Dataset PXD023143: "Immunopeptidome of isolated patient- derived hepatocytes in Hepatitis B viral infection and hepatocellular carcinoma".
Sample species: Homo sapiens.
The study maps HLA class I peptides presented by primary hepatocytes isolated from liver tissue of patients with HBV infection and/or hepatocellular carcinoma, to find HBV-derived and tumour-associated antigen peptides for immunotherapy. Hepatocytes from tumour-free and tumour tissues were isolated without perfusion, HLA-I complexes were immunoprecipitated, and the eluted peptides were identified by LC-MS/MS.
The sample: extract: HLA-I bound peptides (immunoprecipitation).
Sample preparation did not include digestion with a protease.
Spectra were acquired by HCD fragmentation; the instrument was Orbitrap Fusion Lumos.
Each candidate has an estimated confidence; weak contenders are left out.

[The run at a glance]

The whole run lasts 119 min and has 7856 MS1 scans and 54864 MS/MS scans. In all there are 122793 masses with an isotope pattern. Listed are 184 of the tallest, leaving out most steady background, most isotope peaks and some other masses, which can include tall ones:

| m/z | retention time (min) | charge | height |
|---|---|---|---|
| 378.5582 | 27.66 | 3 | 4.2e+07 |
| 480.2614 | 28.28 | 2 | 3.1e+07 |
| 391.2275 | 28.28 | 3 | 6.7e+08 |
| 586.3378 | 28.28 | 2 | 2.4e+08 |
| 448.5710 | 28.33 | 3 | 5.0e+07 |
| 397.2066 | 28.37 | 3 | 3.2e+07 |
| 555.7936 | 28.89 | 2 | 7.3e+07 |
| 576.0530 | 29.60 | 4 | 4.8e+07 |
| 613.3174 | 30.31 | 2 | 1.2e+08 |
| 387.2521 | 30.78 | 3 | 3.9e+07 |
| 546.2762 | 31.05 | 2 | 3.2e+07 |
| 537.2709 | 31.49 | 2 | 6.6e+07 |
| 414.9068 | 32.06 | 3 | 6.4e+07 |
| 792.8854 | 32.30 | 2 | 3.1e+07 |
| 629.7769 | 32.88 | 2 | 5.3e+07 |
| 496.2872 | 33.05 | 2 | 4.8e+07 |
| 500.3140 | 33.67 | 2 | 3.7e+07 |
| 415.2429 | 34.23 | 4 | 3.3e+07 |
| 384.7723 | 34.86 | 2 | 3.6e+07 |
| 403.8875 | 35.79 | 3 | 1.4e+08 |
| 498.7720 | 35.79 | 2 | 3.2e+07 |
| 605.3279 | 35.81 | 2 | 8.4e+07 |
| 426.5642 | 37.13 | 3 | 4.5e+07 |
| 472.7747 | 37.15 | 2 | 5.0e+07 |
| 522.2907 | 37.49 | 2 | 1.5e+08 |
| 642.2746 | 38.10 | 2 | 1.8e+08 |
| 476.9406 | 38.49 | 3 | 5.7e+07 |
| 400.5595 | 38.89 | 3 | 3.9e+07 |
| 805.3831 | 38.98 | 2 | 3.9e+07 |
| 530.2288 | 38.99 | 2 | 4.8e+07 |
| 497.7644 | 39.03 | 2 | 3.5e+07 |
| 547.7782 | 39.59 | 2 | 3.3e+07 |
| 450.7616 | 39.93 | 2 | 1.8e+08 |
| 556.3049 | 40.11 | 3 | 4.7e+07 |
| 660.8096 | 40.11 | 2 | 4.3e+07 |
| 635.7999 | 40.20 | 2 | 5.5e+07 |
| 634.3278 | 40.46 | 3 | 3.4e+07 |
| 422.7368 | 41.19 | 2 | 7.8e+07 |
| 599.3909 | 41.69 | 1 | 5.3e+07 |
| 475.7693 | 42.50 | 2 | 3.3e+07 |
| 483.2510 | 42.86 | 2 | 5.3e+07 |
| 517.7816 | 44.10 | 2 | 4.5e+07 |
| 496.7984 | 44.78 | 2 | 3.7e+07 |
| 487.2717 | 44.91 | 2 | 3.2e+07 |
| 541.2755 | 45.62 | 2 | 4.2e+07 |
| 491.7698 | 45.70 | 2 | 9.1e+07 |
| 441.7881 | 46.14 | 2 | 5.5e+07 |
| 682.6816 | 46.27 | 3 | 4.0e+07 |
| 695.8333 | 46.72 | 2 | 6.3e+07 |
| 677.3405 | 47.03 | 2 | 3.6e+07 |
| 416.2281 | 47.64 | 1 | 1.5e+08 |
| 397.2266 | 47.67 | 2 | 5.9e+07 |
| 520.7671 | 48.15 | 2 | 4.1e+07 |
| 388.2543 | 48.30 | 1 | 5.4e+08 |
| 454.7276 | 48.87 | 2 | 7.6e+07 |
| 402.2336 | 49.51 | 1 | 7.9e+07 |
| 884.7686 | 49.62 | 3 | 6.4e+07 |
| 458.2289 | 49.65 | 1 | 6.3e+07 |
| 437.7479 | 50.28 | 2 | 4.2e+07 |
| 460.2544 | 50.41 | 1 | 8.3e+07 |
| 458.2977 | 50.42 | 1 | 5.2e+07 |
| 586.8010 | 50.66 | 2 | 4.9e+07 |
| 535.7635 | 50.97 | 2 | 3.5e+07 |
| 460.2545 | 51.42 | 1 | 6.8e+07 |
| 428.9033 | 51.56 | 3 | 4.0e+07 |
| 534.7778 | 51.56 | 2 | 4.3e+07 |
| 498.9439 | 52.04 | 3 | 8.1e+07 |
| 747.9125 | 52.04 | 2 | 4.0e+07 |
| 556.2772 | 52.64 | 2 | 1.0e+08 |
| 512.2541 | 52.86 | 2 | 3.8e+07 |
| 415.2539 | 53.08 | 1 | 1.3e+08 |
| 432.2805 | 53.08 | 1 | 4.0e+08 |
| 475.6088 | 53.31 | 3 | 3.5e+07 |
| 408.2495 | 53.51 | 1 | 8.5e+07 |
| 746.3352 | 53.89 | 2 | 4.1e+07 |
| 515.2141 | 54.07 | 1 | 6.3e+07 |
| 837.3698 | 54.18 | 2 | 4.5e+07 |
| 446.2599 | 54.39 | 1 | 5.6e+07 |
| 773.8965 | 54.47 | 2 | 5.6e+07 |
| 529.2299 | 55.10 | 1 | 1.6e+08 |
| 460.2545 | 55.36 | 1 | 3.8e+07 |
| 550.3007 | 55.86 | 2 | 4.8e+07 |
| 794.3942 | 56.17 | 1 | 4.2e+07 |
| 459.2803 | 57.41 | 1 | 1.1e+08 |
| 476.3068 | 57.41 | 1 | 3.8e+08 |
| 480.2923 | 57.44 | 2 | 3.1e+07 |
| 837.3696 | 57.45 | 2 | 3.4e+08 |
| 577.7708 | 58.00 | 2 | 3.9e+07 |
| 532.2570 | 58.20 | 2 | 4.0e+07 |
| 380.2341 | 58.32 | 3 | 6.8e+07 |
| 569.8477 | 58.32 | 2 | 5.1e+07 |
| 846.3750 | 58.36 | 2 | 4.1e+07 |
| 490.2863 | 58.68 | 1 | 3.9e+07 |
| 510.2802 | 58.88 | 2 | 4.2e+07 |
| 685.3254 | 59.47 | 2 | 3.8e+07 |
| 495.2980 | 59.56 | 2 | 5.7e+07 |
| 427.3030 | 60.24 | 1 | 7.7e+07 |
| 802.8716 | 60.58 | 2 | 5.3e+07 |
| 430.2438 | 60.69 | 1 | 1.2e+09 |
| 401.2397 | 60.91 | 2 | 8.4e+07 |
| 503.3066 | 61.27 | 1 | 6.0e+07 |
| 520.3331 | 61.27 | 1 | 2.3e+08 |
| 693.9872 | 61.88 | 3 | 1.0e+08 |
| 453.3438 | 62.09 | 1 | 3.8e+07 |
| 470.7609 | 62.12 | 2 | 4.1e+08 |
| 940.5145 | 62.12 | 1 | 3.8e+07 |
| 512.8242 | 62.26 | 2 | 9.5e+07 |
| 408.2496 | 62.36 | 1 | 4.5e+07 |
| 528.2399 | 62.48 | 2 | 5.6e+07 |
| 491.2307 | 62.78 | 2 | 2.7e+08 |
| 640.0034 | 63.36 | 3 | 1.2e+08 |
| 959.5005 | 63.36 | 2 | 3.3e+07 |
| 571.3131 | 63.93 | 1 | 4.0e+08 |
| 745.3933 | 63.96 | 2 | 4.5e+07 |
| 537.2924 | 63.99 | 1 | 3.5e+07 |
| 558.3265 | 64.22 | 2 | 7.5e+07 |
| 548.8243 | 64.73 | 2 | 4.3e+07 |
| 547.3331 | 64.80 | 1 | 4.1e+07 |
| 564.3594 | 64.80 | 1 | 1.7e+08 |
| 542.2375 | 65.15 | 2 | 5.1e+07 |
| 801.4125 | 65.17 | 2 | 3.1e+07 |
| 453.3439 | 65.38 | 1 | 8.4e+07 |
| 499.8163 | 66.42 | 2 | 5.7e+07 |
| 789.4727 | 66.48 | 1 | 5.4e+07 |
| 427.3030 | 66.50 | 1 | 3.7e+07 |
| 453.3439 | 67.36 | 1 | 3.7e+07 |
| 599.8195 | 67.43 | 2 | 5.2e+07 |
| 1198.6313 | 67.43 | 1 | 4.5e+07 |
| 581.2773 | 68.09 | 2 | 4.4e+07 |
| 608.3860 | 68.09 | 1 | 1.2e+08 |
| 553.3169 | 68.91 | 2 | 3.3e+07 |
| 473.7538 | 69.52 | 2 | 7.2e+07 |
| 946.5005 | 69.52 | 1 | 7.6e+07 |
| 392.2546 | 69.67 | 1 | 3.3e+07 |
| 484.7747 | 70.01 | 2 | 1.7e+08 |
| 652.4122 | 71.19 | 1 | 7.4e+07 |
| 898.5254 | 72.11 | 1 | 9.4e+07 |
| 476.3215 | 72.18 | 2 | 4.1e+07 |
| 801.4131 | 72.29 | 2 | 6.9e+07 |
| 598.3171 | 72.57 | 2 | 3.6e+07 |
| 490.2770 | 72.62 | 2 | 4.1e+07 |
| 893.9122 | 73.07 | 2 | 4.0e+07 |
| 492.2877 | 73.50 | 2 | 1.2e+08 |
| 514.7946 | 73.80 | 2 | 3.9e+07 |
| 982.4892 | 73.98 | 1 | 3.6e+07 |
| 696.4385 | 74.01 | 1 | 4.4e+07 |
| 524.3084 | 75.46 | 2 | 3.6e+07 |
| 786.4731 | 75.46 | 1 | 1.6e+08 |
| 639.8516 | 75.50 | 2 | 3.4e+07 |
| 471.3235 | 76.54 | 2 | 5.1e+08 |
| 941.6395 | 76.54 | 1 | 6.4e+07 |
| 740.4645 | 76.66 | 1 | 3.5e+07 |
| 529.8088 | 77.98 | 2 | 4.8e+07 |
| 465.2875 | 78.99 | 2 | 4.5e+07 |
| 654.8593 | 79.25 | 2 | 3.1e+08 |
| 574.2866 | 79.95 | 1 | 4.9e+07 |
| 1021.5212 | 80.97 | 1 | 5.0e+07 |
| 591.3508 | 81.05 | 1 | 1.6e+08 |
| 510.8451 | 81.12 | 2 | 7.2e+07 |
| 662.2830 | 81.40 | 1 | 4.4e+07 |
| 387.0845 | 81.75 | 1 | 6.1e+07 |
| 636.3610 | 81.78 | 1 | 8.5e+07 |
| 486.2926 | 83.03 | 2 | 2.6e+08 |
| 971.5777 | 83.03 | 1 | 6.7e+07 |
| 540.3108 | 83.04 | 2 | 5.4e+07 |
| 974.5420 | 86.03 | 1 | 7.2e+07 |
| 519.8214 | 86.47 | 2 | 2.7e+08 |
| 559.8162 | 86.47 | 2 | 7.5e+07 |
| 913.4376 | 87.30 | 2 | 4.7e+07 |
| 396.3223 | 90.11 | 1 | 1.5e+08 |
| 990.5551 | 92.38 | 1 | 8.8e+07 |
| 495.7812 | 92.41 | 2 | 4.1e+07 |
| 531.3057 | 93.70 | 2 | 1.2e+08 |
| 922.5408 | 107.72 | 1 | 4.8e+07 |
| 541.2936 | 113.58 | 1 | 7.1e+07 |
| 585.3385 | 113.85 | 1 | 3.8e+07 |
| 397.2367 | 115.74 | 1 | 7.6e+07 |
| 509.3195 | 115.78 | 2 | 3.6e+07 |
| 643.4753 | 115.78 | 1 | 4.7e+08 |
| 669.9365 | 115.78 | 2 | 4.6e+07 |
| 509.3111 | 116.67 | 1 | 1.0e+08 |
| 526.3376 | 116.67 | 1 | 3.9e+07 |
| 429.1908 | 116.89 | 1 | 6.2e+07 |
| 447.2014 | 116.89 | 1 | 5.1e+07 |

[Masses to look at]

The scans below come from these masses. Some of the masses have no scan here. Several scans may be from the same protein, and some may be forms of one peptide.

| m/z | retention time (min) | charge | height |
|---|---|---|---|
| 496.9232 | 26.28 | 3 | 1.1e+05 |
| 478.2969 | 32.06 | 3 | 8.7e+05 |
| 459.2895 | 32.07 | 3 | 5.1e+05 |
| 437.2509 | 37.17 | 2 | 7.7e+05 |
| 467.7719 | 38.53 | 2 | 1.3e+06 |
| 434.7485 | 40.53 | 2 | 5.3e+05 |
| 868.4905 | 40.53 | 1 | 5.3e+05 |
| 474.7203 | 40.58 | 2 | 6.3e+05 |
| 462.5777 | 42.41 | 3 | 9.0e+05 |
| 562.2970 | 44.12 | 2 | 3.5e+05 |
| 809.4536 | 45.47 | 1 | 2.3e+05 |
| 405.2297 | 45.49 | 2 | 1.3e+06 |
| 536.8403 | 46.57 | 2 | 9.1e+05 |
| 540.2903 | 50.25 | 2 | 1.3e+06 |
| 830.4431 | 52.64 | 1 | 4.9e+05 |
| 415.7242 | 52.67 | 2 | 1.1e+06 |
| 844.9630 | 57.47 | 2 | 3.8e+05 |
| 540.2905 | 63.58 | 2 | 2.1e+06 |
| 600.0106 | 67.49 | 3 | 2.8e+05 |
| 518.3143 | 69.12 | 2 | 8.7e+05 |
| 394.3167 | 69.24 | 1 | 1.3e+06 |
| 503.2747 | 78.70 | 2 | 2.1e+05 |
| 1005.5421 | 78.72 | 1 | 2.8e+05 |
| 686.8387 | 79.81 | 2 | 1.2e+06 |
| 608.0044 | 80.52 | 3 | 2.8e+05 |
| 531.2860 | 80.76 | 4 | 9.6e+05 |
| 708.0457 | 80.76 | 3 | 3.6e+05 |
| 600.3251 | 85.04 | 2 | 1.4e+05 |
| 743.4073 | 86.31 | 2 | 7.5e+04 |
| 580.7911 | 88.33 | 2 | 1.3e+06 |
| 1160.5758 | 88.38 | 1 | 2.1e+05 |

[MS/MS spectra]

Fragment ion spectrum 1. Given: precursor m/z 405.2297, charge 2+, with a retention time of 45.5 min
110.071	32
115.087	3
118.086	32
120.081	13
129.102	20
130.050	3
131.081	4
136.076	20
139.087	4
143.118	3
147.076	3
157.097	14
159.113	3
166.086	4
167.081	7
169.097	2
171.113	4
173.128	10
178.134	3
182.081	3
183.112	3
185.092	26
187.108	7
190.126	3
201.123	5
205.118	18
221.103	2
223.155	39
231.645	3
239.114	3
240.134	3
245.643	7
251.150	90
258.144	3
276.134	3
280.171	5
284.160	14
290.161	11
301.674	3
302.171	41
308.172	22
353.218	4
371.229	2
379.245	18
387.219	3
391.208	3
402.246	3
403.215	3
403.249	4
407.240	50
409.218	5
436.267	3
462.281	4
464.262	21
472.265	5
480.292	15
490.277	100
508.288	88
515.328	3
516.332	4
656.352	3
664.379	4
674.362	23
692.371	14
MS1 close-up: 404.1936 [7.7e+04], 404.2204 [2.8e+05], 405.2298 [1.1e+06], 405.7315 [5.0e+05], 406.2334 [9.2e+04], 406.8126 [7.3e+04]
Peptide candidates:
1. HLGVTPSV (99%)
Protein: Tripeptidyl-peptidase 1 (TPP1, O14773)
Annotation: 118.086 y1 | 205.118 y2 | 302.171 y3 | 403.215 y4 | 251.150 b2 | 308.172 b3 | 407.240 b4 | 508.288 b5 | 692.371 b7 | 187.108 y2-18 | 284.160 y3-18 | 290.161 b3-18 | 490.277 b5-18 | 245.643 b5-18(2+) | 674.362 b7-18 | 223.155 a2 | 379.245 a4 | 480.292 a5 | 664.379 a7 | 129.102 internal-GV-28 | 143.118 internal-LG-28 | 157.097 internal-GV | 167.081 internal-PS-18 | 171.113 internal-LG | 173.128 internal-VT-28 | 183.112 internal-VT-18 | 185.092 internal-PS | 201.123 internal-VT | 240.134 internal-GVT-18 | 258.144 internal-GVT | 371.229 internal-LGVT | 110.071 Imm-H

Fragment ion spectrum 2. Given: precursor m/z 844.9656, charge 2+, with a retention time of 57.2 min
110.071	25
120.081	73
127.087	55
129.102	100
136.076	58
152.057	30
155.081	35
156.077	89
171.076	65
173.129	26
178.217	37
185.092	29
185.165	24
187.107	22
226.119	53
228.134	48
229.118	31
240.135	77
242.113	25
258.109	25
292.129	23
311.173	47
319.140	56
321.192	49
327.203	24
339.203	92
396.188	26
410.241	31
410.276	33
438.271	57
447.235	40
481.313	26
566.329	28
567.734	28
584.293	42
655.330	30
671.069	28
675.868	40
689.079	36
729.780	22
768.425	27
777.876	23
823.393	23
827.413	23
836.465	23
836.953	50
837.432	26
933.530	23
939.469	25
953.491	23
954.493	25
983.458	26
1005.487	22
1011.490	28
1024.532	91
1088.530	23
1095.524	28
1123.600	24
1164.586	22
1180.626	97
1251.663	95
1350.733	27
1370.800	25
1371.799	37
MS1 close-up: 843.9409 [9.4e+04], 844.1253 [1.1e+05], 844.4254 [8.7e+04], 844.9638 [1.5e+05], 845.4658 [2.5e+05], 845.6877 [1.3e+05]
Peptide candidates:
1. [Gln->pyro-Glu]-QKVVAGVANALAHKYH (99%)
Protein: Hemoglobin subunit beta (HBB, P68871) (or a close relative)
Annotation: 156.077 y1 | 319.140 y2 | 447.235 y3 | 584.293 y4 | 655.330 y5 | 953.491 y8 | 1024.532 y9 | 1123.600 y10 | 1180.626 y11 | 1251.663 y12 | 1350.733 y13 | 675.868 y13(2+) | 240.135 b2 | 339.203 b3 | 438.271 b4 | 566.329 b6 | 1370.800 b14 | 321.192 b3-18 | 410.276 a4 | 228.134 internal-VAG | 327.203 internal-VVAG | 110.071 Imm-H | 136.076 Imm-Y | 954.493 y8 M+1 | 1371.799 b14 M+1

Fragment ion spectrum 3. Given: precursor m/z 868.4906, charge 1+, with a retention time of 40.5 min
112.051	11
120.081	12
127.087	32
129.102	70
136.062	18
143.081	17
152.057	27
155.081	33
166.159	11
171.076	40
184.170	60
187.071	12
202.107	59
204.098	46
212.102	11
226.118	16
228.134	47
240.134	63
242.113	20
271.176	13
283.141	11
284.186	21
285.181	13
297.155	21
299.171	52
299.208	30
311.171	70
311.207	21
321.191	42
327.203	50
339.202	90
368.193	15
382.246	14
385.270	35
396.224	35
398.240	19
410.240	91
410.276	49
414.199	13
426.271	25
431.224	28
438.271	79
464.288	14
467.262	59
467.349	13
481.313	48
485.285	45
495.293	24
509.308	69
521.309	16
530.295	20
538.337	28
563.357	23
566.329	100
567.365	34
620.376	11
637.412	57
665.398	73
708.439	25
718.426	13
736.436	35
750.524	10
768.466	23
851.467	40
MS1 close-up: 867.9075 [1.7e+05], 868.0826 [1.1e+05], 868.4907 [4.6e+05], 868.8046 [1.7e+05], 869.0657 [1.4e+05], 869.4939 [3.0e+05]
Relative to scan 2, the neutral mass is about 820.43 Da lighter. Shared peaks include scan 2's b2, b3, b4 and b6. Shifted by that mass: scan 2's y9 to 204.098 (y2 here), y12 to 431.224 (y5 here), y13 to 530.295 (y6 here).
Peptide candidates:
1. [Gln->pyro-Glu]-QKVVAGVAN (99%)
Protein: Hemoglobin subunit beta (HBB, P68871) (or a close relative)
Annotation: 204.098 y2 | 431.224 y5 | 530.295 y6 | 240.134 b2 | 339.202 b3 | 438.271 b4 | 509.308 b5 | 566.329 b6 | 665.398 b7 | 736.436 b8 | 414.199 y5-17 | 718.426 b8-18 | 311.207 a3 | 410.276 a4 | 481.313 a5 | 538.337 a6 | 708.439 a8 | 851.467 parent-17 | 228.134 internal-VAG | 299.171 internal-AGVA | 327.203 internal-VVAG

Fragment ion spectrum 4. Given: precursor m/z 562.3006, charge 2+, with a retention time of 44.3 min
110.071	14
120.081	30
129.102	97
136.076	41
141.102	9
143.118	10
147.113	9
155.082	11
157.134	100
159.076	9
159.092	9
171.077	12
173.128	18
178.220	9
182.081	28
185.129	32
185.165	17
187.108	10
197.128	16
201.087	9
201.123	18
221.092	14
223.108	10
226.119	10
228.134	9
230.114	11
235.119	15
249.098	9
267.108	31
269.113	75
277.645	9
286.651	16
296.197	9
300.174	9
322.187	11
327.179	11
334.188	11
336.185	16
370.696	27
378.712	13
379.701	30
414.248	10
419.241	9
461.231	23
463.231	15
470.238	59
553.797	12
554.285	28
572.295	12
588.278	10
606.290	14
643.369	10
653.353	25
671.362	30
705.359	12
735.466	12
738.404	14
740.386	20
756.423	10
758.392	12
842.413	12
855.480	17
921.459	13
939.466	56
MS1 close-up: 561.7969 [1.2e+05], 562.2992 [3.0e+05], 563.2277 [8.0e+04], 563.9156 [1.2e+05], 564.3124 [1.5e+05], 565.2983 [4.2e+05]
Peptide candidates:
1. ALPHVHTVSY (99%)
Protein: Tripeptidyl-peptidase 1 (TPP1, O14773)
Annotation: 182.081 y1 | 269.113 y2 | 606.290 y5 | 705.359 y6 | 842.413 y7 | 939.466 y8 | 470.238 y8(2+) | 185.129 b2 | 419.241 b4 | 756.423 b7 | 378.712 b7(2+) | 855.480 b8 | 588.278 y5-18 | 921.459 y8-18 | 461.231 y8-18(2+) | 738.404 b7-18 | 157.134 a2 | 173.128 internal-TV-28 | 187.108 internal-VS | 201.123 internal-TV | 235.119 internal-PH | 334.188 internal-PHV | 572.295 internal-PHVHT | 671.362 internal-PHVHTV | 110.071 Imm-H | 136.076 Imm-Y

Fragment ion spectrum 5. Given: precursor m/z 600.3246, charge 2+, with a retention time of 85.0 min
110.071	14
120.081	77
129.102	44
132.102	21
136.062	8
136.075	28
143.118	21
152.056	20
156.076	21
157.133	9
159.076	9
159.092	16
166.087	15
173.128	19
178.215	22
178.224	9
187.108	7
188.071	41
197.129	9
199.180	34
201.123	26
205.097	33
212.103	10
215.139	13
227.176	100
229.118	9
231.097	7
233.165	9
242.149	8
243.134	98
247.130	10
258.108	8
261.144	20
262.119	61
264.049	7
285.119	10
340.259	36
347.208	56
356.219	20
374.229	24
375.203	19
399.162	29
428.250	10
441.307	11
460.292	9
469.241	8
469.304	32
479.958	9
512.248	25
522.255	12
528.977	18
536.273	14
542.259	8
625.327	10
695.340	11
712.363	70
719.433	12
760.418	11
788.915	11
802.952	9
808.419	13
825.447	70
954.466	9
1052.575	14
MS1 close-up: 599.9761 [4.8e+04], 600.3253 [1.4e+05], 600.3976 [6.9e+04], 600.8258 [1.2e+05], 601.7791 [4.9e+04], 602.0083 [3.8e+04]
Peptide candidates:
1. FGGILSLINEH (99%)
Protein: Tripeptidyl-peptidase 1 (TPP1, O14773)
Annotation: 156.076 y1 | 285.119 y2 | 399.162 y3 | 512.248 y4 | 625.327 y5 | 712.363 y6 | 825.447 y7 | 1052.575 y10 | 205.097 b2 | 262.119 b3 | 375.203 b4 | 695.340 y6-17 | 808.419 y7-17 | 347.208 a4 | 428.250 internal-SLIN | 110.071 Imm-H | 120.081 Imm-F

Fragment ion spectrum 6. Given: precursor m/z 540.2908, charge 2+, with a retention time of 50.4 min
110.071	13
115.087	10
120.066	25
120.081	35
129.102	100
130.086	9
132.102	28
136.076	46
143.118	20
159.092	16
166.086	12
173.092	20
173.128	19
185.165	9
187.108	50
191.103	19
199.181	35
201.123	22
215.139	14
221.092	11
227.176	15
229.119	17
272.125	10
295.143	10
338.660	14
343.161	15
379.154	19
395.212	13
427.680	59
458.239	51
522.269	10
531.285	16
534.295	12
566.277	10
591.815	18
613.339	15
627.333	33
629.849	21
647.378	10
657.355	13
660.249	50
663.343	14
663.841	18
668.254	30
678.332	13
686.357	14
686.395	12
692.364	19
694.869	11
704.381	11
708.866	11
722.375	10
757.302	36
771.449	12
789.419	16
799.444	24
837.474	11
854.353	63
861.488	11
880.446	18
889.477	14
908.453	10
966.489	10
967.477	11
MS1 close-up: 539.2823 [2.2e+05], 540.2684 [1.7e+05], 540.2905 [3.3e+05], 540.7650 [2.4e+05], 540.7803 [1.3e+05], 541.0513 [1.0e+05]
Peptide candidates:
1. LDNLKGTFAT (90%)
Protein: Hemoglobin subunit beta (HBB, P68871) (or a close relative)
Annotation: 120.066 y1 | 191.103 y2 | 966.489 y9 | 229.119 b2 | 343.161 b3 | 889.477 b8 | 173.092 y2-18 | 201.123 a2 | 861.488 a8 | 531.285 parent-18(2+) | 120.081 Imm-F

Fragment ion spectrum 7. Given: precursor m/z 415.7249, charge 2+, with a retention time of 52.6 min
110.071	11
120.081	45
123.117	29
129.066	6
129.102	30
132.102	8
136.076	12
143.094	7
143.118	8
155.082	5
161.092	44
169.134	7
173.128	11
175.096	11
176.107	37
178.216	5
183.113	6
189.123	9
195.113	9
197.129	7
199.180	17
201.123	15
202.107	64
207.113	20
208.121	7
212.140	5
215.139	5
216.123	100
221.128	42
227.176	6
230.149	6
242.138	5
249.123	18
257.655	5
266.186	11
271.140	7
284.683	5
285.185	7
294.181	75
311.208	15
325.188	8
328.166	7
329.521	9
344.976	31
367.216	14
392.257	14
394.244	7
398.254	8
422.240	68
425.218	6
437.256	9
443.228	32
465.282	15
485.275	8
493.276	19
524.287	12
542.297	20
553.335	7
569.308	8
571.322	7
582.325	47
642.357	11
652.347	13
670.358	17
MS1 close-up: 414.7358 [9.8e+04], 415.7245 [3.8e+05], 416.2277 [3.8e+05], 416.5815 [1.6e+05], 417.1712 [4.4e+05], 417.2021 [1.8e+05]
Peptide candidates:
1. FTPPVQAA (98%)
Protein: Hemoglobin subunit beta (HBB, P68871) (or a close relative)
Annotation: 161.092 y2 | 485.275 y5 | 582.325 y6 | 249.123 b2 | 443.228 b4 | 542.297 b5 | 670.358 b6 | 271.140 y3-18 | 328.166 b3-18 | 425.218 b4-18 | 524.287 b5-18 | 652.347 b6-18 | 221.128 a2 | 642.357 a6 | 294.181 internal-PPV | 325.188 internal-PVQ | 422.240 internal-PPVQ | 493.276 internal-PPVQA | 120.081 Imm-F

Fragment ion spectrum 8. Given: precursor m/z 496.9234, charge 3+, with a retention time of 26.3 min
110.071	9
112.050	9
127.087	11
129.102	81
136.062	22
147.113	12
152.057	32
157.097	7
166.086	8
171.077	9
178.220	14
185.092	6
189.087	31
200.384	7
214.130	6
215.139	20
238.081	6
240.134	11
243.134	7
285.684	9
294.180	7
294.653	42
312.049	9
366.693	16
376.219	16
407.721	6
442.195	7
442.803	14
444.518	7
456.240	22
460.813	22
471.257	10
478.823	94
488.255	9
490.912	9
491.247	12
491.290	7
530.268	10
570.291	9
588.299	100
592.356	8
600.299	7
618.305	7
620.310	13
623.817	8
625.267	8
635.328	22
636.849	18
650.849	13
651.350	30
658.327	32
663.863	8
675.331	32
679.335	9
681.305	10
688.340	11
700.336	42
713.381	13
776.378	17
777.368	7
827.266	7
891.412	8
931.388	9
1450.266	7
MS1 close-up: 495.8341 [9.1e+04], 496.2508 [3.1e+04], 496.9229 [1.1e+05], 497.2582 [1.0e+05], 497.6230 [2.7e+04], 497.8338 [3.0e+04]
Peptide candidates:
1. LEKAGVDTSPDTQK (99%)
Protein: Thioredoxin reductase 2, mitochondrial (TXNRD2, Q9NNW7)
Annotation: 147.113 y1 | 376.219 y3 | 491.247 y4 | 588.299 y5 | 294.653 y5(2+) | 675.331 y6 | 776.378 y7 | 891.412 y8 | 623.817 y12(2+) | 688.340 y13(2+) | 243.134 b2 | 713.381 b7 | 407.721 b8(2+) | 129.102 y1-18 | 570.291 y5-18 | 679.335 y13-18(2+) | 215.139 a2 | 442.195 internal-PDTQ

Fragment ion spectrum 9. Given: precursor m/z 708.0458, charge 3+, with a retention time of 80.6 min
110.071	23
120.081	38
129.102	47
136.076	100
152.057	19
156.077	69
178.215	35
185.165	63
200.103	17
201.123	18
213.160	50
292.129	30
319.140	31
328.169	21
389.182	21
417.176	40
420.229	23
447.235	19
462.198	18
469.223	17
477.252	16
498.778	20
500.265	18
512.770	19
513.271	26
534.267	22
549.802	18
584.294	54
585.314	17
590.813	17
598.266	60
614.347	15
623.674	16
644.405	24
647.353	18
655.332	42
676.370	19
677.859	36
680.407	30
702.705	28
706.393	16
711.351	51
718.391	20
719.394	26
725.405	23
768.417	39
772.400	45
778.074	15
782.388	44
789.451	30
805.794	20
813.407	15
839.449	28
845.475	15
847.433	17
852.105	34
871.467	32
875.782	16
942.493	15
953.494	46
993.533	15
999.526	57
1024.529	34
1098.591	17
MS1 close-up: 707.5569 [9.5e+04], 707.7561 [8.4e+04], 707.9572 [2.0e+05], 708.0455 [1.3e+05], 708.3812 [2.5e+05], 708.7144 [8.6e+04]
Against scan 2, this peptide measures about 433.20 Da heavier. The peaks in common include scan 2's y1, y2, y3, y4, y5, y8 and y9. Moved by the same mass: that scan's b3 to 772.400 (b7 here), b4 to 871.467 (b8 here), b6 to 999.526 (b10 here).
Peptide candidates:
1. [Gln->pyro-Glu]-QAAYQKVVAGVANALAHKYH (99%)
Protein: Hemoglobin subunit beta (HBB, P68871) (or a close relative)
Annotation: 156.077 y1 | 319.140 y2 | 447.235 y3 | 584.294 y4 | 655.332 y5 | 328.169 y5(2+) | 768.417 y6 | 839.449 y7 | 420.229 y7(2+) | 953.494 y8 | 477.252 y8(2+) | 1024.529 y9 | 512.770 y9(2+) | 590.813 y11(2+) | 725.405 y14(2+) | 789.451 y15(2+) | 623.674 y17(3+) | 647.353 y18(3+) | 417.176 b4 | 772.400 b7 | 871.467 b8 | 942.493 b9 | 999.526 b10 | 500.265 b10(2+) | 1098.591 b11 | 549.802 b11(2+) | 585.314 b12(2+) | 677.859 b14(2+) | 389.182 a4 | 292.129 internal-YQ | 110.071 Imm-H | 136.076 Imm-Y

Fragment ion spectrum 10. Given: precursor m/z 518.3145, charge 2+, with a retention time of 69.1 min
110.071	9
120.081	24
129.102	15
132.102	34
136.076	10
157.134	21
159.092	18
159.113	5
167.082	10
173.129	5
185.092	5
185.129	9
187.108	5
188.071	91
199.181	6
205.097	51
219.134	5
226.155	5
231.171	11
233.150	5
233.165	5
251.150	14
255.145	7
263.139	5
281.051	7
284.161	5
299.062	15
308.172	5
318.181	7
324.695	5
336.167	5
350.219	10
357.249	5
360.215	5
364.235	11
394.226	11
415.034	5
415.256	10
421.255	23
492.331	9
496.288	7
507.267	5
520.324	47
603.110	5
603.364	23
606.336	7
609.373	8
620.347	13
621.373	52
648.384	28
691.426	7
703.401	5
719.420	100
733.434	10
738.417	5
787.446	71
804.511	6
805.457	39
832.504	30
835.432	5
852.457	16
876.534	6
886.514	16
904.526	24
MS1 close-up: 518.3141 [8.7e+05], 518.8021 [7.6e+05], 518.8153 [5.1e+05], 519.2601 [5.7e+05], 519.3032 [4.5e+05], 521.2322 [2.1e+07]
Peptide candidates:
1. LHLGVTPSVI (99%)
Protein: Tripeptidyl-peptidase 1 (TPP1, O14773)
Annotation: 132.102 y1 | 231.171 y2 | 415.256 y4 | 251.150 b2 | 364.235 b3 | 421.255 b4 | 520.324 b5 | 621.373 b6 | 805.457 b8 | 904.526 b9 | 603.364 b6-18 | 787.446 b8-18 | 394.226 b8-18(2+) | 886.514 b9-18 | 492.331 a5 | 876.534 a9 | 284.161 internal-PSV | 308.172 internal-HLG | 110.071 Imm-H

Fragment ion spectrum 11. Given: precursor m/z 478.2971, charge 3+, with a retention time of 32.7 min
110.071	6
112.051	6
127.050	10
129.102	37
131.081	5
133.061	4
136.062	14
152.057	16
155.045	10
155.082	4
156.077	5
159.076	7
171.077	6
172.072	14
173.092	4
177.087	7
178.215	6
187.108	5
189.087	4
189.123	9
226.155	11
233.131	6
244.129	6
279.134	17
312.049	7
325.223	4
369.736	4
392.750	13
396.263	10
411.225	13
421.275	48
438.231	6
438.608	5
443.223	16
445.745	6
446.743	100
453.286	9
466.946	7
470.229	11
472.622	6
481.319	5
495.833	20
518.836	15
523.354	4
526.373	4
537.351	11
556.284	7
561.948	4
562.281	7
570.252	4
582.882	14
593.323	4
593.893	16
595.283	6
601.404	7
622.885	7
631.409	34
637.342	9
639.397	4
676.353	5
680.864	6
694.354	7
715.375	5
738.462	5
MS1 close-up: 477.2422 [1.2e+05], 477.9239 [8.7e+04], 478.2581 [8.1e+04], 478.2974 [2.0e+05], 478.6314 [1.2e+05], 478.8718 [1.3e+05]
Peptide candidates:
1. GNPKVKAHGKKVLG (90%)
Protein: Hemoglobin subunit beta (HBB, P68871) (or a close relative)
Annotation: 189.123 y2 | 601.404 y6 | 738.462 y7 | 369.736 y7(2+) | 518.836 y10(2+) | 582.882 y11(2+) | 631.409 y12(2+) | 421.275 y12(3+) | 172.072 b2 | 622.885 b12(2+) | 155.045 b2-17 | 472.622 parent-17(3+) | 110.071 Imm-H

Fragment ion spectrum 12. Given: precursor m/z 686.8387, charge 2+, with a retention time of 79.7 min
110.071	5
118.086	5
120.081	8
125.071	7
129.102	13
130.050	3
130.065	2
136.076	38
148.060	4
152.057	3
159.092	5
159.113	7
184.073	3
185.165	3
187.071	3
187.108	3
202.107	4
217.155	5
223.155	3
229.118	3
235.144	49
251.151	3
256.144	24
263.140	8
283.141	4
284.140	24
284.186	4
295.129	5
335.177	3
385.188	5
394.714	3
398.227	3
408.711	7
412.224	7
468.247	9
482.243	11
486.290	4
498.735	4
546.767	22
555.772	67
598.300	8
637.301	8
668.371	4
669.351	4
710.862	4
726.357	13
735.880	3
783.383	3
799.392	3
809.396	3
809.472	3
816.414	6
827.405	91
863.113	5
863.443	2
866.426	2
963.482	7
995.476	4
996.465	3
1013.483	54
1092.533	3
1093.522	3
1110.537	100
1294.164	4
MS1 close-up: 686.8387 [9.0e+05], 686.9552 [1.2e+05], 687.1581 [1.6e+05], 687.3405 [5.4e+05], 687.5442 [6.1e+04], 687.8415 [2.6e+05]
Peptide candidates:
1. VYPWTQRFFE (99%)
Protein: Hemoglobin subunit beta (HBB, P68871) (or a close relative)
Annotation: 148.060 y1 | 295.129 y2 | 598.300 y4 | 726.357 y5 | 827.405 y6 | 1013.483 y7 | 1110.537 y8 | 555.772 y8(2+) | 637.301 y9(2+) | 263.140 b2 | 130.050 y1-18 | 809.396 y6-18 | 995.476 y7-18 | 996.465 y7-17 | 498.735 y7-17(2+) | 1092.533 y8-18 | 546.767 y8-18(2+) | 235.144 a2 | 256.144 internal-PW-28 | 284.140 internal-PW | 385.188 internal-PWT | 669.351 internal-PWTQR | 816.414 internal-PWTQRF | 120.081 Imm-F | 136.076 Imm-Y | 159.092 Imm-W

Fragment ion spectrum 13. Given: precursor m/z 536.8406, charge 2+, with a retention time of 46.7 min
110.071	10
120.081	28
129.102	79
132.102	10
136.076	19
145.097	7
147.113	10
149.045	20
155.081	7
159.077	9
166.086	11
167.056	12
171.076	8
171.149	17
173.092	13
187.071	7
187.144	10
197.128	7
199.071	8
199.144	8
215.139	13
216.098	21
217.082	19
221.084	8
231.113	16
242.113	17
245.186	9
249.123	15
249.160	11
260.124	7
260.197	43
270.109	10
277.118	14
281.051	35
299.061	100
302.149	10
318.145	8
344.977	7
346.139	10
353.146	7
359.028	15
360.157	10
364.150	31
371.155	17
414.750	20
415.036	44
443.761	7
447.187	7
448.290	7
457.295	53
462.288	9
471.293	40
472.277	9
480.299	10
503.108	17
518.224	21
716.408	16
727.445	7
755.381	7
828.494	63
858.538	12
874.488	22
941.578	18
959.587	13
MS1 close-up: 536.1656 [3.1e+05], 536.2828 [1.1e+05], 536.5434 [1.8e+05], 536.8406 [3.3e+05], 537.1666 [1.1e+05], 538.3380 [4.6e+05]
Peptide candidates:
1. LTRISKEIL (35%)
2. ITKRVTEIL (25%)
3. something unlisted (40%)
Annotation (first sequence): 132.102 y1 | 245.186 y2 | 858.538 y7 | 959.587 y8 | 480.299 y8(2+) | 215.139 b2 | 828.494 b7 | 414.750 b7(2+) | 941.578 b8 | 471.293 b8(2+) | 197.128 b2-18 | 462.288 b8-18(2+) | 187.144 a2

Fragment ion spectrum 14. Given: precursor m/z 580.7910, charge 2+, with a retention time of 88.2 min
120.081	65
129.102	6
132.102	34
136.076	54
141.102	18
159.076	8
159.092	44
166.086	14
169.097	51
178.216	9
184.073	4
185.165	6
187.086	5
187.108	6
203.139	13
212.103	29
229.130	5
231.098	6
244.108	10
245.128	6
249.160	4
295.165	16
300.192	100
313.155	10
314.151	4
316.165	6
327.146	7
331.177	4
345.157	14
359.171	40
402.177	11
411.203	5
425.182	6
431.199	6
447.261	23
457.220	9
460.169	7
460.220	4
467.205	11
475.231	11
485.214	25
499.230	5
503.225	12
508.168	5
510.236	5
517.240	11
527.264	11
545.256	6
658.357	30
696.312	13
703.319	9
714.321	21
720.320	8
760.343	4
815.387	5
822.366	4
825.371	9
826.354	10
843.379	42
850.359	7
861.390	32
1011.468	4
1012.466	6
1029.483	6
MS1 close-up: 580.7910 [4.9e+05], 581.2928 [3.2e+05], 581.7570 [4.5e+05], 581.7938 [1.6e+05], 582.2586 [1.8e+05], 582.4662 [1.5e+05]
Peptide candidates:
1. TGWGTPNFPAL (99%)
Protein: Tripeptidyl-peptidase 1 (TPP1, O14773)
Annotation: 132.102 y1 | 203.139 y2 | 300.192 y3 | 447.261 y4 | 658.357 y6 | 159.076 b2 | 345.157 b3 | 402.177 b4 | 503.225 b5 | 714.321 b7 | 861.390 b8 | 1029.483 b10 | 327.146 b3-18 | 485.214 b5-18 | 696.312 b7-18 | 843.379 b8-18 | 1011.468 b10-18 | 475.231 a5 | 141.102 internal-PA-28 | 169.097 internal-PA | 212.103 internal-PN | 244.108 internal-GW | 245.128 internal-FP | 316.165 internal-FPA | 359.171 internal-PNF | 460.220 internal-TPNF | 527.264 internal-PNFPA | 120.081 Imm-F | 159.092 Imm-W

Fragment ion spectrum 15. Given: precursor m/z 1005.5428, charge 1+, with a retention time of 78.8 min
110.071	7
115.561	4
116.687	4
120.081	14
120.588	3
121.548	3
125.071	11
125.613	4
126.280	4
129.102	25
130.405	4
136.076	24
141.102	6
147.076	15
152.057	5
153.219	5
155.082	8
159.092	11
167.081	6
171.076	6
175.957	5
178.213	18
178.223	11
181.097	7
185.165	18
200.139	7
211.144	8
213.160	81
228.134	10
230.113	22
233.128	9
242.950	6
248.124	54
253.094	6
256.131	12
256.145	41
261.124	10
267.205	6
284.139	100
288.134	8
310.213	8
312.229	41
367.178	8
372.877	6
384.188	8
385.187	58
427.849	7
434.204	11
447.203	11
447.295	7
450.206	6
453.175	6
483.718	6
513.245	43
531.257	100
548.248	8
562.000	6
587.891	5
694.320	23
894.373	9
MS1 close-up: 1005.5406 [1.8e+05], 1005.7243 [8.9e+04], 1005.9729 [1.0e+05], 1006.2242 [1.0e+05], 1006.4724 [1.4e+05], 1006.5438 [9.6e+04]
Peptide candidates:
1. LVVYPWTQ (95%)
Protein: Hemoglobin subunit beta (HBB, P68871) (or a close relative)
Annotation: 147.076 y1 | 248.124 y2 | 434.204 y3 | 531.257 y4 | 694.320 y5 | 213.160 b2 | 312.229 b3 | 230.113 y2-18 | 513.245 y4-18 | 185.165 a2 | 233.128 internal-YP-28 | 256.145 internal-PW-28 | 261.124 internal-YP | 284.139 internal-PW | 288.134 internal-WT | 367.178 internal-PWT-18 | 385.187 internal-PWT | 447.203 internal-YPW | 548.248 internal-YPWT | 136.076 Imm-Y | 159.092 Imm-W

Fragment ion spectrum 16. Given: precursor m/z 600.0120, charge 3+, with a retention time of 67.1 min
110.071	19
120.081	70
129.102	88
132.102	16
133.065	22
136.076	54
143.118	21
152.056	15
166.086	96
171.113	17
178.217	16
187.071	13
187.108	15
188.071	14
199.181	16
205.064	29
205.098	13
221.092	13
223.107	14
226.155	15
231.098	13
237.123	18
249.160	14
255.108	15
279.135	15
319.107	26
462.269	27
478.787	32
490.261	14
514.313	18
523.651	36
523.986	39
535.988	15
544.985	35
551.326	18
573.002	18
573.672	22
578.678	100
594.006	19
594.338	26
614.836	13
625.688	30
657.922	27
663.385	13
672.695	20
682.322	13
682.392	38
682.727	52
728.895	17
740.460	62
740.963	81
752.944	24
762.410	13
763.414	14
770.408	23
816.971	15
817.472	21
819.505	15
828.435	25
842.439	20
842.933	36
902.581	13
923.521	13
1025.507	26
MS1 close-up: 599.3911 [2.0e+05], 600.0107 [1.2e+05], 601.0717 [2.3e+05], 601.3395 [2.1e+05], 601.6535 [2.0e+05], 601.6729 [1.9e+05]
Peptide candidates:
1. M[Oxidation]GNPKVKAHGKKVLGAF (99%)
Protein: Hemoglobin subunit beta (HBB, P68871) (or a close relative)
Annotation: 166.086 y1 | 237.123 y2 | 819.505 y8 | 478.787 y9(2+) | 740.460 y14(2+) | 205.064 b2 | 319.107 b3 | 490.261 b9(2+) | 752.944 b14(2+) | 816.971 b16(2+) | 255.108 b3-64 | 578.678 parent-64(3+) | 594.006 parent-18(3+) | 594.338 parent-17(3+) | 110.071 Imm-H | 120.081 Imm-F | 740.963 y14(2+) M+1 | 817.472 b16(2+) M+1

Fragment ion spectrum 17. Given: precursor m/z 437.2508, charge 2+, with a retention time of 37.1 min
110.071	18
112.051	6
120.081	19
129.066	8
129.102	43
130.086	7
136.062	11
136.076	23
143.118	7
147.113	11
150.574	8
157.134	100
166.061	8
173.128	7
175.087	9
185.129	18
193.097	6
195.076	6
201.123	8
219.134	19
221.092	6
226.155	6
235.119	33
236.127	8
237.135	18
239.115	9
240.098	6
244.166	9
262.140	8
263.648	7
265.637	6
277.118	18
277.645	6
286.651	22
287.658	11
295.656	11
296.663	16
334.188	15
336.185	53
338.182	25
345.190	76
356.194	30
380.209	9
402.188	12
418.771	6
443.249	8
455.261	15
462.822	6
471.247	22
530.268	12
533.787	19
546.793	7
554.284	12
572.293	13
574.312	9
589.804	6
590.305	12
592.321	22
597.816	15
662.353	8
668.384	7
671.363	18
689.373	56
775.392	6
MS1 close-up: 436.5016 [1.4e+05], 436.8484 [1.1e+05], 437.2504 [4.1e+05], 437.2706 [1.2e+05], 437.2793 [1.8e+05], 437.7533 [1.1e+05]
Against scan 4, the neutral mass is about 250.10 Da lighter. Shared peaks include that scan's b2. Shifted by that mass, divided by the ion's charge: scan 4's y5 to 356.194 (y3 here), y6 to 455.261 (y4 here), y7 to 592.321 (y5 here), y8 to 689.373 (y6 here), y8(2+) to 345.190 (y6(2+) here).
Peptide candidates:
1. ALPHVHTV (99%)
Protein: Tripeptidyl-peptidase 1 (TPP1, O14773)
Annotation: 219.134 y2 | 356.194 y3 | 455.261 y4 | 592.321 y5 | 296.663 y5(2+) | 689.373 y6 | 345.190 y6(2+) | 185.129 b2 | 201.123 y2-18 | 338.182 y3-18 | 574.312 y5-18 | 287.658 y5-18(2+) | 671.363 y6-18 | 336.185 y6-18(2+) | 157.134 a2 | 235.119 internal-PH | 237.135 internal-HV | 239.115 internal-HT | 334.188 internal-PHV | 471.247 internal-PHVH | 572.293 internal-PHVHT | 110.071 Imm-H

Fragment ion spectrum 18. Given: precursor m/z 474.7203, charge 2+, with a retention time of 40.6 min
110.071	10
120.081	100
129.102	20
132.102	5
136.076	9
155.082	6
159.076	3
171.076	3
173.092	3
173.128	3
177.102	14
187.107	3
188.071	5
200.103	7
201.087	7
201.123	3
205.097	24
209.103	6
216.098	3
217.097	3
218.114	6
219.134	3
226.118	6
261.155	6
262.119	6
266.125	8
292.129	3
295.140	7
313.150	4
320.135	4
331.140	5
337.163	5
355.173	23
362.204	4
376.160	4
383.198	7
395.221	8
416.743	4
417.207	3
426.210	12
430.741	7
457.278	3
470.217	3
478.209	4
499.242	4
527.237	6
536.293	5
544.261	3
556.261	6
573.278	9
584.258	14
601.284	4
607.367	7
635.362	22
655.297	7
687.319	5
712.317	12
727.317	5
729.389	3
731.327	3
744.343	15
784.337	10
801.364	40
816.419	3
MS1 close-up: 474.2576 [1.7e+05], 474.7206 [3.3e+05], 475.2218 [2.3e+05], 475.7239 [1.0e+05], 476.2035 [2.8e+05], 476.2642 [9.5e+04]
Peptide candidates:
1. FGGNFAHQA (99%)
Protein: Tripeptidyl-peptidase 1 (TPP1, O14773)
Annotation: 218.114 y2 | 355.173 y3 | 426.210 y4 | 573.278 y5 | 687.319 y6 | 744.343 y7 | 801.364 y8 | 205.097 b2 | 262.119 b3 | 376.160 b4 | 731.327 b7 | 200.103 y2-18 | 201.087 y2-17 | 337.163 y3-18 | 727.317 y7-17 | 784.337 y8-17 | 177.102 a2 | 209.103 internal-AH | 266.125 internal-HQ | 470.217 internal-NFAH | 110.071 Imm-H | 120.081 Imm-F

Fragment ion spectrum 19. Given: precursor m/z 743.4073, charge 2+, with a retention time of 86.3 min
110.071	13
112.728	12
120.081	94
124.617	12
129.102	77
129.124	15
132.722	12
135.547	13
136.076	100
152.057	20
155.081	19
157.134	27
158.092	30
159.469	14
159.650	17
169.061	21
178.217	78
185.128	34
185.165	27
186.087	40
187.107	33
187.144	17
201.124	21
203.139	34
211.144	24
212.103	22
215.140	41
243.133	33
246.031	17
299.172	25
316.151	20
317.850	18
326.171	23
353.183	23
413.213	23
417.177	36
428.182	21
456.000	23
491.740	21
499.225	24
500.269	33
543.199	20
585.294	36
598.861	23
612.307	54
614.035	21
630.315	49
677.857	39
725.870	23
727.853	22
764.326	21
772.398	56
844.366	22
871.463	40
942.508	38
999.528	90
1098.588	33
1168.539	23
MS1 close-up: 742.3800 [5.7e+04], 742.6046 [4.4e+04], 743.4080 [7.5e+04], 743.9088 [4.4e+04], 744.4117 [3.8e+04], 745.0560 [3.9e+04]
Relative to scan 9, this peptide measures about 636.32 Da lighter. The peaks in common include that scan's b4, b7, b8, b9, b10, b10(2+), b11 and b14(2+). Shifted by that mass: scan 9's y7 to 203.139 (y2 here).
Peptide candidates:
1. [Gln->pyro-Glu]-QAAYQKVVAGVANAL (99%)
Protein: Hemoglobin subunit beta (HBB, P68871) (or a close relative)
Annotation: 203.139 y2 | 417.177 b4 | 772.398 b7 | 871.463 b8 | 942.508 b9 | 999.528 b10 | 500.269 b10(2+) | 1098.588 b11 | 677.857 b14(2+) | 185.128 y2-18 | 299.172 y3-18 | 155.081 a2 | 136.076 Imm-Y

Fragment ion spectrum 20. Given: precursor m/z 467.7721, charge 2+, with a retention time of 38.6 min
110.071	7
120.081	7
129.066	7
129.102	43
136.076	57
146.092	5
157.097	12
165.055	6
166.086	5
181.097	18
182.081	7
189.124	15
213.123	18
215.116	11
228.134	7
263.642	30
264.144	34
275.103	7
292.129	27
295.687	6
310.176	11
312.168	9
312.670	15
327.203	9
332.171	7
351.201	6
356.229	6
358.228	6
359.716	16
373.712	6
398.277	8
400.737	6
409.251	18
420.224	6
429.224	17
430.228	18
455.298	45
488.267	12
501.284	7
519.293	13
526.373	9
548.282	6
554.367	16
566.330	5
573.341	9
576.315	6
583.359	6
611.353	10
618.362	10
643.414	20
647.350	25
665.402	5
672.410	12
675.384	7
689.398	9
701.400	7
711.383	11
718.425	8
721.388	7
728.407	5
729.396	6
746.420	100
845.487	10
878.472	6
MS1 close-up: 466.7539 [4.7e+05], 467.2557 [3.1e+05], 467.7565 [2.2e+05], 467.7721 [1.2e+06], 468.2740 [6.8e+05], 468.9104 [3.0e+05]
Peptide candidates:
1. YQKVVAGVA (99%)
Protein: Hemoglobin subunit beta (HBB, P68871) (or a close relative)
Annotation: 189.124 y2 | 643.414 y7 | 292.129 b2 | 420.224 b3 | 519.293 b4 | 618.362 b5 | 689.398 b6 | 746.420 b7 | 373.712 b7(2+) | 845.487 b8 | 228.134 y3-18 | 275.103 b2-17 | 501.284 b4-18 | 728.407 b7-18 | 729.396 b7-17 | 718.425 a7 | 327.203 internal-VVAG | 356.229 internal-QKV | 398.277 internal-KVVA | 455.298 internal-QKVV | 136.076 Imm-Y

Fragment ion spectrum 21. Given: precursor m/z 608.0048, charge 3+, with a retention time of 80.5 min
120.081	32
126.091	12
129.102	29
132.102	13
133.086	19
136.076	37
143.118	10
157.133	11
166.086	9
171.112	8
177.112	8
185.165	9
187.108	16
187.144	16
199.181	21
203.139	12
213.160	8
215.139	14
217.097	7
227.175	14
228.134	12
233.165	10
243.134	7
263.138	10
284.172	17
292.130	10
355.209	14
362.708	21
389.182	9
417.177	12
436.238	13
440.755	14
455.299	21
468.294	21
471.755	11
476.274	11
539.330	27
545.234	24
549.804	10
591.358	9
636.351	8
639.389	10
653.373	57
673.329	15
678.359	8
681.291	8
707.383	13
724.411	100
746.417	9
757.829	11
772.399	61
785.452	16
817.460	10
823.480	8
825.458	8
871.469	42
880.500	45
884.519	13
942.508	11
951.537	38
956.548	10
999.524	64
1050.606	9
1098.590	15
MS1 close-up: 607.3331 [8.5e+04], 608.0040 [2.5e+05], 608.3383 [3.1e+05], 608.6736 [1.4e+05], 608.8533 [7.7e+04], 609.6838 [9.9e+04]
Relative to scan 9, this peptide measures about 300.12 Da lighter. Shared peaks include scan 9's b4, b7, b8, b9, b10, b11 and b11(2+). Shifted by that mass: that scan's y4 to 284.172 (y2 here), y5 to 355.209 (y3 here), y6 to 468.294 (y4 here), y7 to 539.330 (y5 here), y8 to 653.373 (y6 here).
Peptide candidates:
1. [Gln->pyro-Glu]-QAAYQKVVAGVANALAHK (99%)
Protein: Hemoglobin subunit beta (HBB, P68871) (or a close relative)
Annotation: 284.172 y2 | 355.209 y3 | 468.294 y4 | 539.330 y5 | 653.373 y6 | 724.411 y7 | 362.708 y7(2+) | 823.480 y8 | 880.500 y9 | 440.755 y9(2+) | 951.537 y10 | 476.274 y10(2+) | 1050.606 y11 | 639.389 y13(2+) | 417.177 b4 | 545.234 b5 | 673.329 b6 | 772.399 b7 | 871.469 b8 | 436.238 b8(2+) | 942.508 b9 | 471.755 b9(2+) | 999.524 b10 | 1098.590 b11 | 549.804 b11(2+) | 129.102 y1-18 | 636.351 y6-17 | 707.383 y7-17 | 389.182 a4 | 143.118 internal-VA-28 | 171.112 internal-VA | 228.134 internal-VAG | 292.130 internal-YQ | 455.299 internal-QKVV | 136.076 Imm-Y

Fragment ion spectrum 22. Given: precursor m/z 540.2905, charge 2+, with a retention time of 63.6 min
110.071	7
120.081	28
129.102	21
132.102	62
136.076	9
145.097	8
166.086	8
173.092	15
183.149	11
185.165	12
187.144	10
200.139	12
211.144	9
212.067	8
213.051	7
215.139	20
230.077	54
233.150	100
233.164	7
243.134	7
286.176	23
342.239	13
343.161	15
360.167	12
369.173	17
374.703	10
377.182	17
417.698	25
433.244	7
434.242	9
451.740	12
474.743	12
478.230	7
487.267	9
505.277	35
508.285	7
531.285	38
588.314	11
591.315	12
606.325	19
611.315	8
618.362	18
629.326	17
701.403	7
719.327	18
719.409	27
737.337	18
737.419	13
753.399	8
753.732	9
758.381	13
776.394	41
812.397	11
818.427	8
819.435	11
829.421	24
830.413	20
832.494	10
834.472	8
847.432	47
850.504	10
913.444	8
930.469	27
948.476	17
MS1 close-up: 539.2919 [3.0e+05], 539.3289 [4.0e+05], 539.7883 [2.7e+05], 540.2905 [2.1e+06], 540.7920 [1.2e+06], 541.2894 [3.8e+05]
Peptide candidates:
1. DNLKGTFATL (99%)
Protein: Hemoglobin subunit beta (HBB, P68871) (or a close relative)
Annotation: 132.102 y1 | 233.150 y2 | 737.419 y7 | 850.504 y8 | 230.077 b2 | 343.161 b3 | 629.326 b6 | 776.394 b7 | 847.432 b8 | 948.476 b9 | 474.743 b9(2+) | 215.139 y2-18 | 286.176 y3-18 | 433.244 y4-18 | 591.315 y6-18 | 719.409 y7-18 | 832.494 y8-18 | 212.067 b2-18 | 213.051 b2-17 | 611.315 b6-18 | 758.381 b7-18 | 829.421 b8-18 | 930.469 b9-18 | 819.435 a8 | 531.285 parent-18(2+) | 145.097 internal-AT-28 | 173.092 internal-AT | 377.182 internal-GTFA | 434.242 internal-KGTF | 120.081 Imm-F

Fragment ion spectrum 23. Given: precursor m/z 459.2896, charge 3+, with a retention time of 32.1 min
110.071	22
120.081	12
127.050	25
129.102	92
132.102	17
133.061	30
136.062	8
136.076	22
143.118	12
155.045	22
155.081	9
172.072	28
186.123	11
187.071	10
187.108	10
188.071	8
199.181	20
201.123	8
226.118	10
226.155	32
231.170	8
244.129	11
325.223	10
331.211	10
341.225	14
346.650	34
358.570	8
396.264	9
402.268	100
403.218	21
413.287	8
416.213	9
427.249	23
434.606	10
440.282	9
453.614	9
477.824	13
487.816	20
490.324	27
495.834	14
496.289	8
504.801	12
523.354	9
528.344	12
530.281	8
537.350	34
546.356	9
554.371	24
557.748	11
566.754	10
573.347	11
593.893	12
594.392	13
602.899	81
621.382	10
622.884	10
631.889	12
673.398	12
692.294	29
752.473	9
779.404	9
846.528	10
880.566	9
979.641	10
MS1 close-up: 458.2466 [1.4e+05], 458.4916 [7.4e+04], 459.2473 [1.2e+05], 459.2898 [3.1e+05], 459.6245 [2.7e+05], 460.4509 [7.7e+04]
Compared with scan 11, this peptide measures about 57.02 Da lighter. Shared peaks include that scan's b2 and b12(2+). Moved by the same mass, divided by the ion's charge: scan 11's y2 to 132.102 (y1 here), y7(2+) to 341.225 (y6(2+) here), y10(2+) to 490.324 (y9(2+) here), y11(2+) to 554.371 (y10(2+) here), y12(2+) to 602.899 (y11(2+) here).
Peptide candidates:
1. GNPKVKAHGKKVL (99%)
Protein: Hemoglobin subunit beta (HBB, P68871) (or a close relative)
Annotation: 132.102 y1 | 231.170 y2 | 341.225 y6(2+) | 752.473 y7 | 880.566 y8 | 979.641 y9 | 490.324 y9(2+) | 554.371 y10(2+) | 602.899 y11(2+) | 402.268 y11(3+) | 440.282 y12(3+) | 172.072 b2 | 496.289 b5 | 573.347 b11(2+) | 622.884 b12(2+) | 594.392 y11-17(2+) | 155.045 b2-17 | 453.614 parent-17(3+) | 325.223 internal-PKV | 413.287 internal-GKKV | 110.071 Imm-H

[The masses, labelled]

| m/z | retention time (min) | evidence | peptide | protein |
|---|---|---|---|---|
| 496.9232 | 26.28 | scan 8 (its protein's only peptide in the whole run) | LEKAGVDTSPDTQK | TXNRD2 (rests on one peptide) |
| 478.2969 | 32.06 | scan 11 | GNPKVKAHGKKVLG | HBB (or a close relative) |
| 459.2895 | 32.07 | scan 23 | GNPKVKAHGKKVL | HBB (or a close relative) |
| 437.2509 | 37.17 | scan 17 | ALPHVHTV | TPP1 |
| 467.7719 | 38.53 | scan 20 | YQKVVAGVA | HBB (or a close relative) |
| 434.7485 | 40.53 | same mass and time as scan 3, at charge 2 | [Gln->pyro-Glu]-QKVVAGVAN | HBB (or a close relative) |
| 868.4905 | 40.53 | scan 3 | [Gln->pyro-Glu]-QKVVAGVAN | HBB (or a close relative) |
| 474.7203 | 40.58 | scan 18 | FGGNFAHQA | TPP1 |
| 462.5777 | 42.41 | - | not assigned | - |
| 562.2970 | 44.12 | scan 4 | ALPHVHTVSY | TPP1 |
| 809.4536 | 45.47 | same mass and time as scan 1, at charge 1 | HLGVTPSV | TPP1 |
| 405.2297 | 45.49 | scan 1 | HLGVTPSV | TPP1 |
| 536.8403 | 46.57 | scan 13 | LTRISKEIL (only a guess) | - |
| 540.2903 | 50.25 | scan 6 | LDNLKGTFAT | HBB (or a close relative) |
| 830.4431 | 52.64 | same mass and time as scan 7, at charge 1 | FTPPVQAA | HBB (or a close relative) |
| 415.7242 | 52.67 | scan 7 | FTPPVQAA | HBB (or a close relative) |
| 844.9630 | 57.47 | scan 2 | [Gln->pyro-Glu]-QKVVAGVANALAHKYH | HBB (or a close relative) |
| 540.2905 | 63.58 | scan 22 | DNLKGTFATL | HBB (or a close relative) |
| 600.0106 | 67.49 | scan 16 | M[Oxidation]GNPKVKAHGKKVLGAF | HBB (or a close relative) |
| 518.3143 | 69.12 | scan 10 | LHLGVTPSVI | TPP1 |
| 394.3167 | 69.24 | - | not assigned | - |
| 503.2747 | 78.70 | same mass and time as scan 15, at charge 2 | LVVYPWTQ | HBB (or a close relative) |
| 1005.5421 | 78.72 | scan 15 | LVVYPWTQ | HBB (or a close relative) |
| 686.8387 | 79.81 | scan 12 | VYPWTQRFFE | HBB (or a close relative) |
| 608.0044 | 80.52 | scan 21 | [Gln->pyro-Glu]-QAAYQKVVAGVANALAHK | HBB (or a close relative) |
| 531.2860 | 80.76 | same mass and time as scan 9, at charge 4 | [Gln->pyro-Glu]-QAAYQKVVAGVANALAHKYH | HBB (or a close relative) |
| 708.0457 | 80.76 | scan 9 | [Gln->pyro-Glu]-QAAYQKVVAGVANALAHKYH | HBB (or a close relative) |
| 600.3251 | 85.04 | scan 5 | FGGILSLINEH | TPP1 |
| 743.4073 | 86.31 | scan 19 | [Gln->pyro-Glu]-QAAYQKVVAGVANAL | HBB (or a close relative) |
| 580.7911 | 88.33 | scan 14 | TGWGTPNFPAL | TPP1 |
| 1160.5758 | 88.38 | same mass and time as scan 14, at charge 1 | TGWGTPNFPAL | TPP1 |

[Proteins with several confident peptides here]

- Scans 1, 4, 5, 10, 14, 17 and 18: 7 peptides of Tripeptidyl-peptidase 1 (TPP1, O14773). These scans cover residues 196-205, 247-255, 316-325, 481-491 and 546-556 of its 563 residues.
- Scans 2, 3, 6, 7, 9, 11, 12, 15, 16, 19, 20, 21, 22 and 23: 14 peptides of Hemoglobin subunit beta (HBB, P68871). These scans cover residues 33-44, 56-72, 79-89 and 123-147 of its 147 residues. 11 of the peptides could also come from a close relative.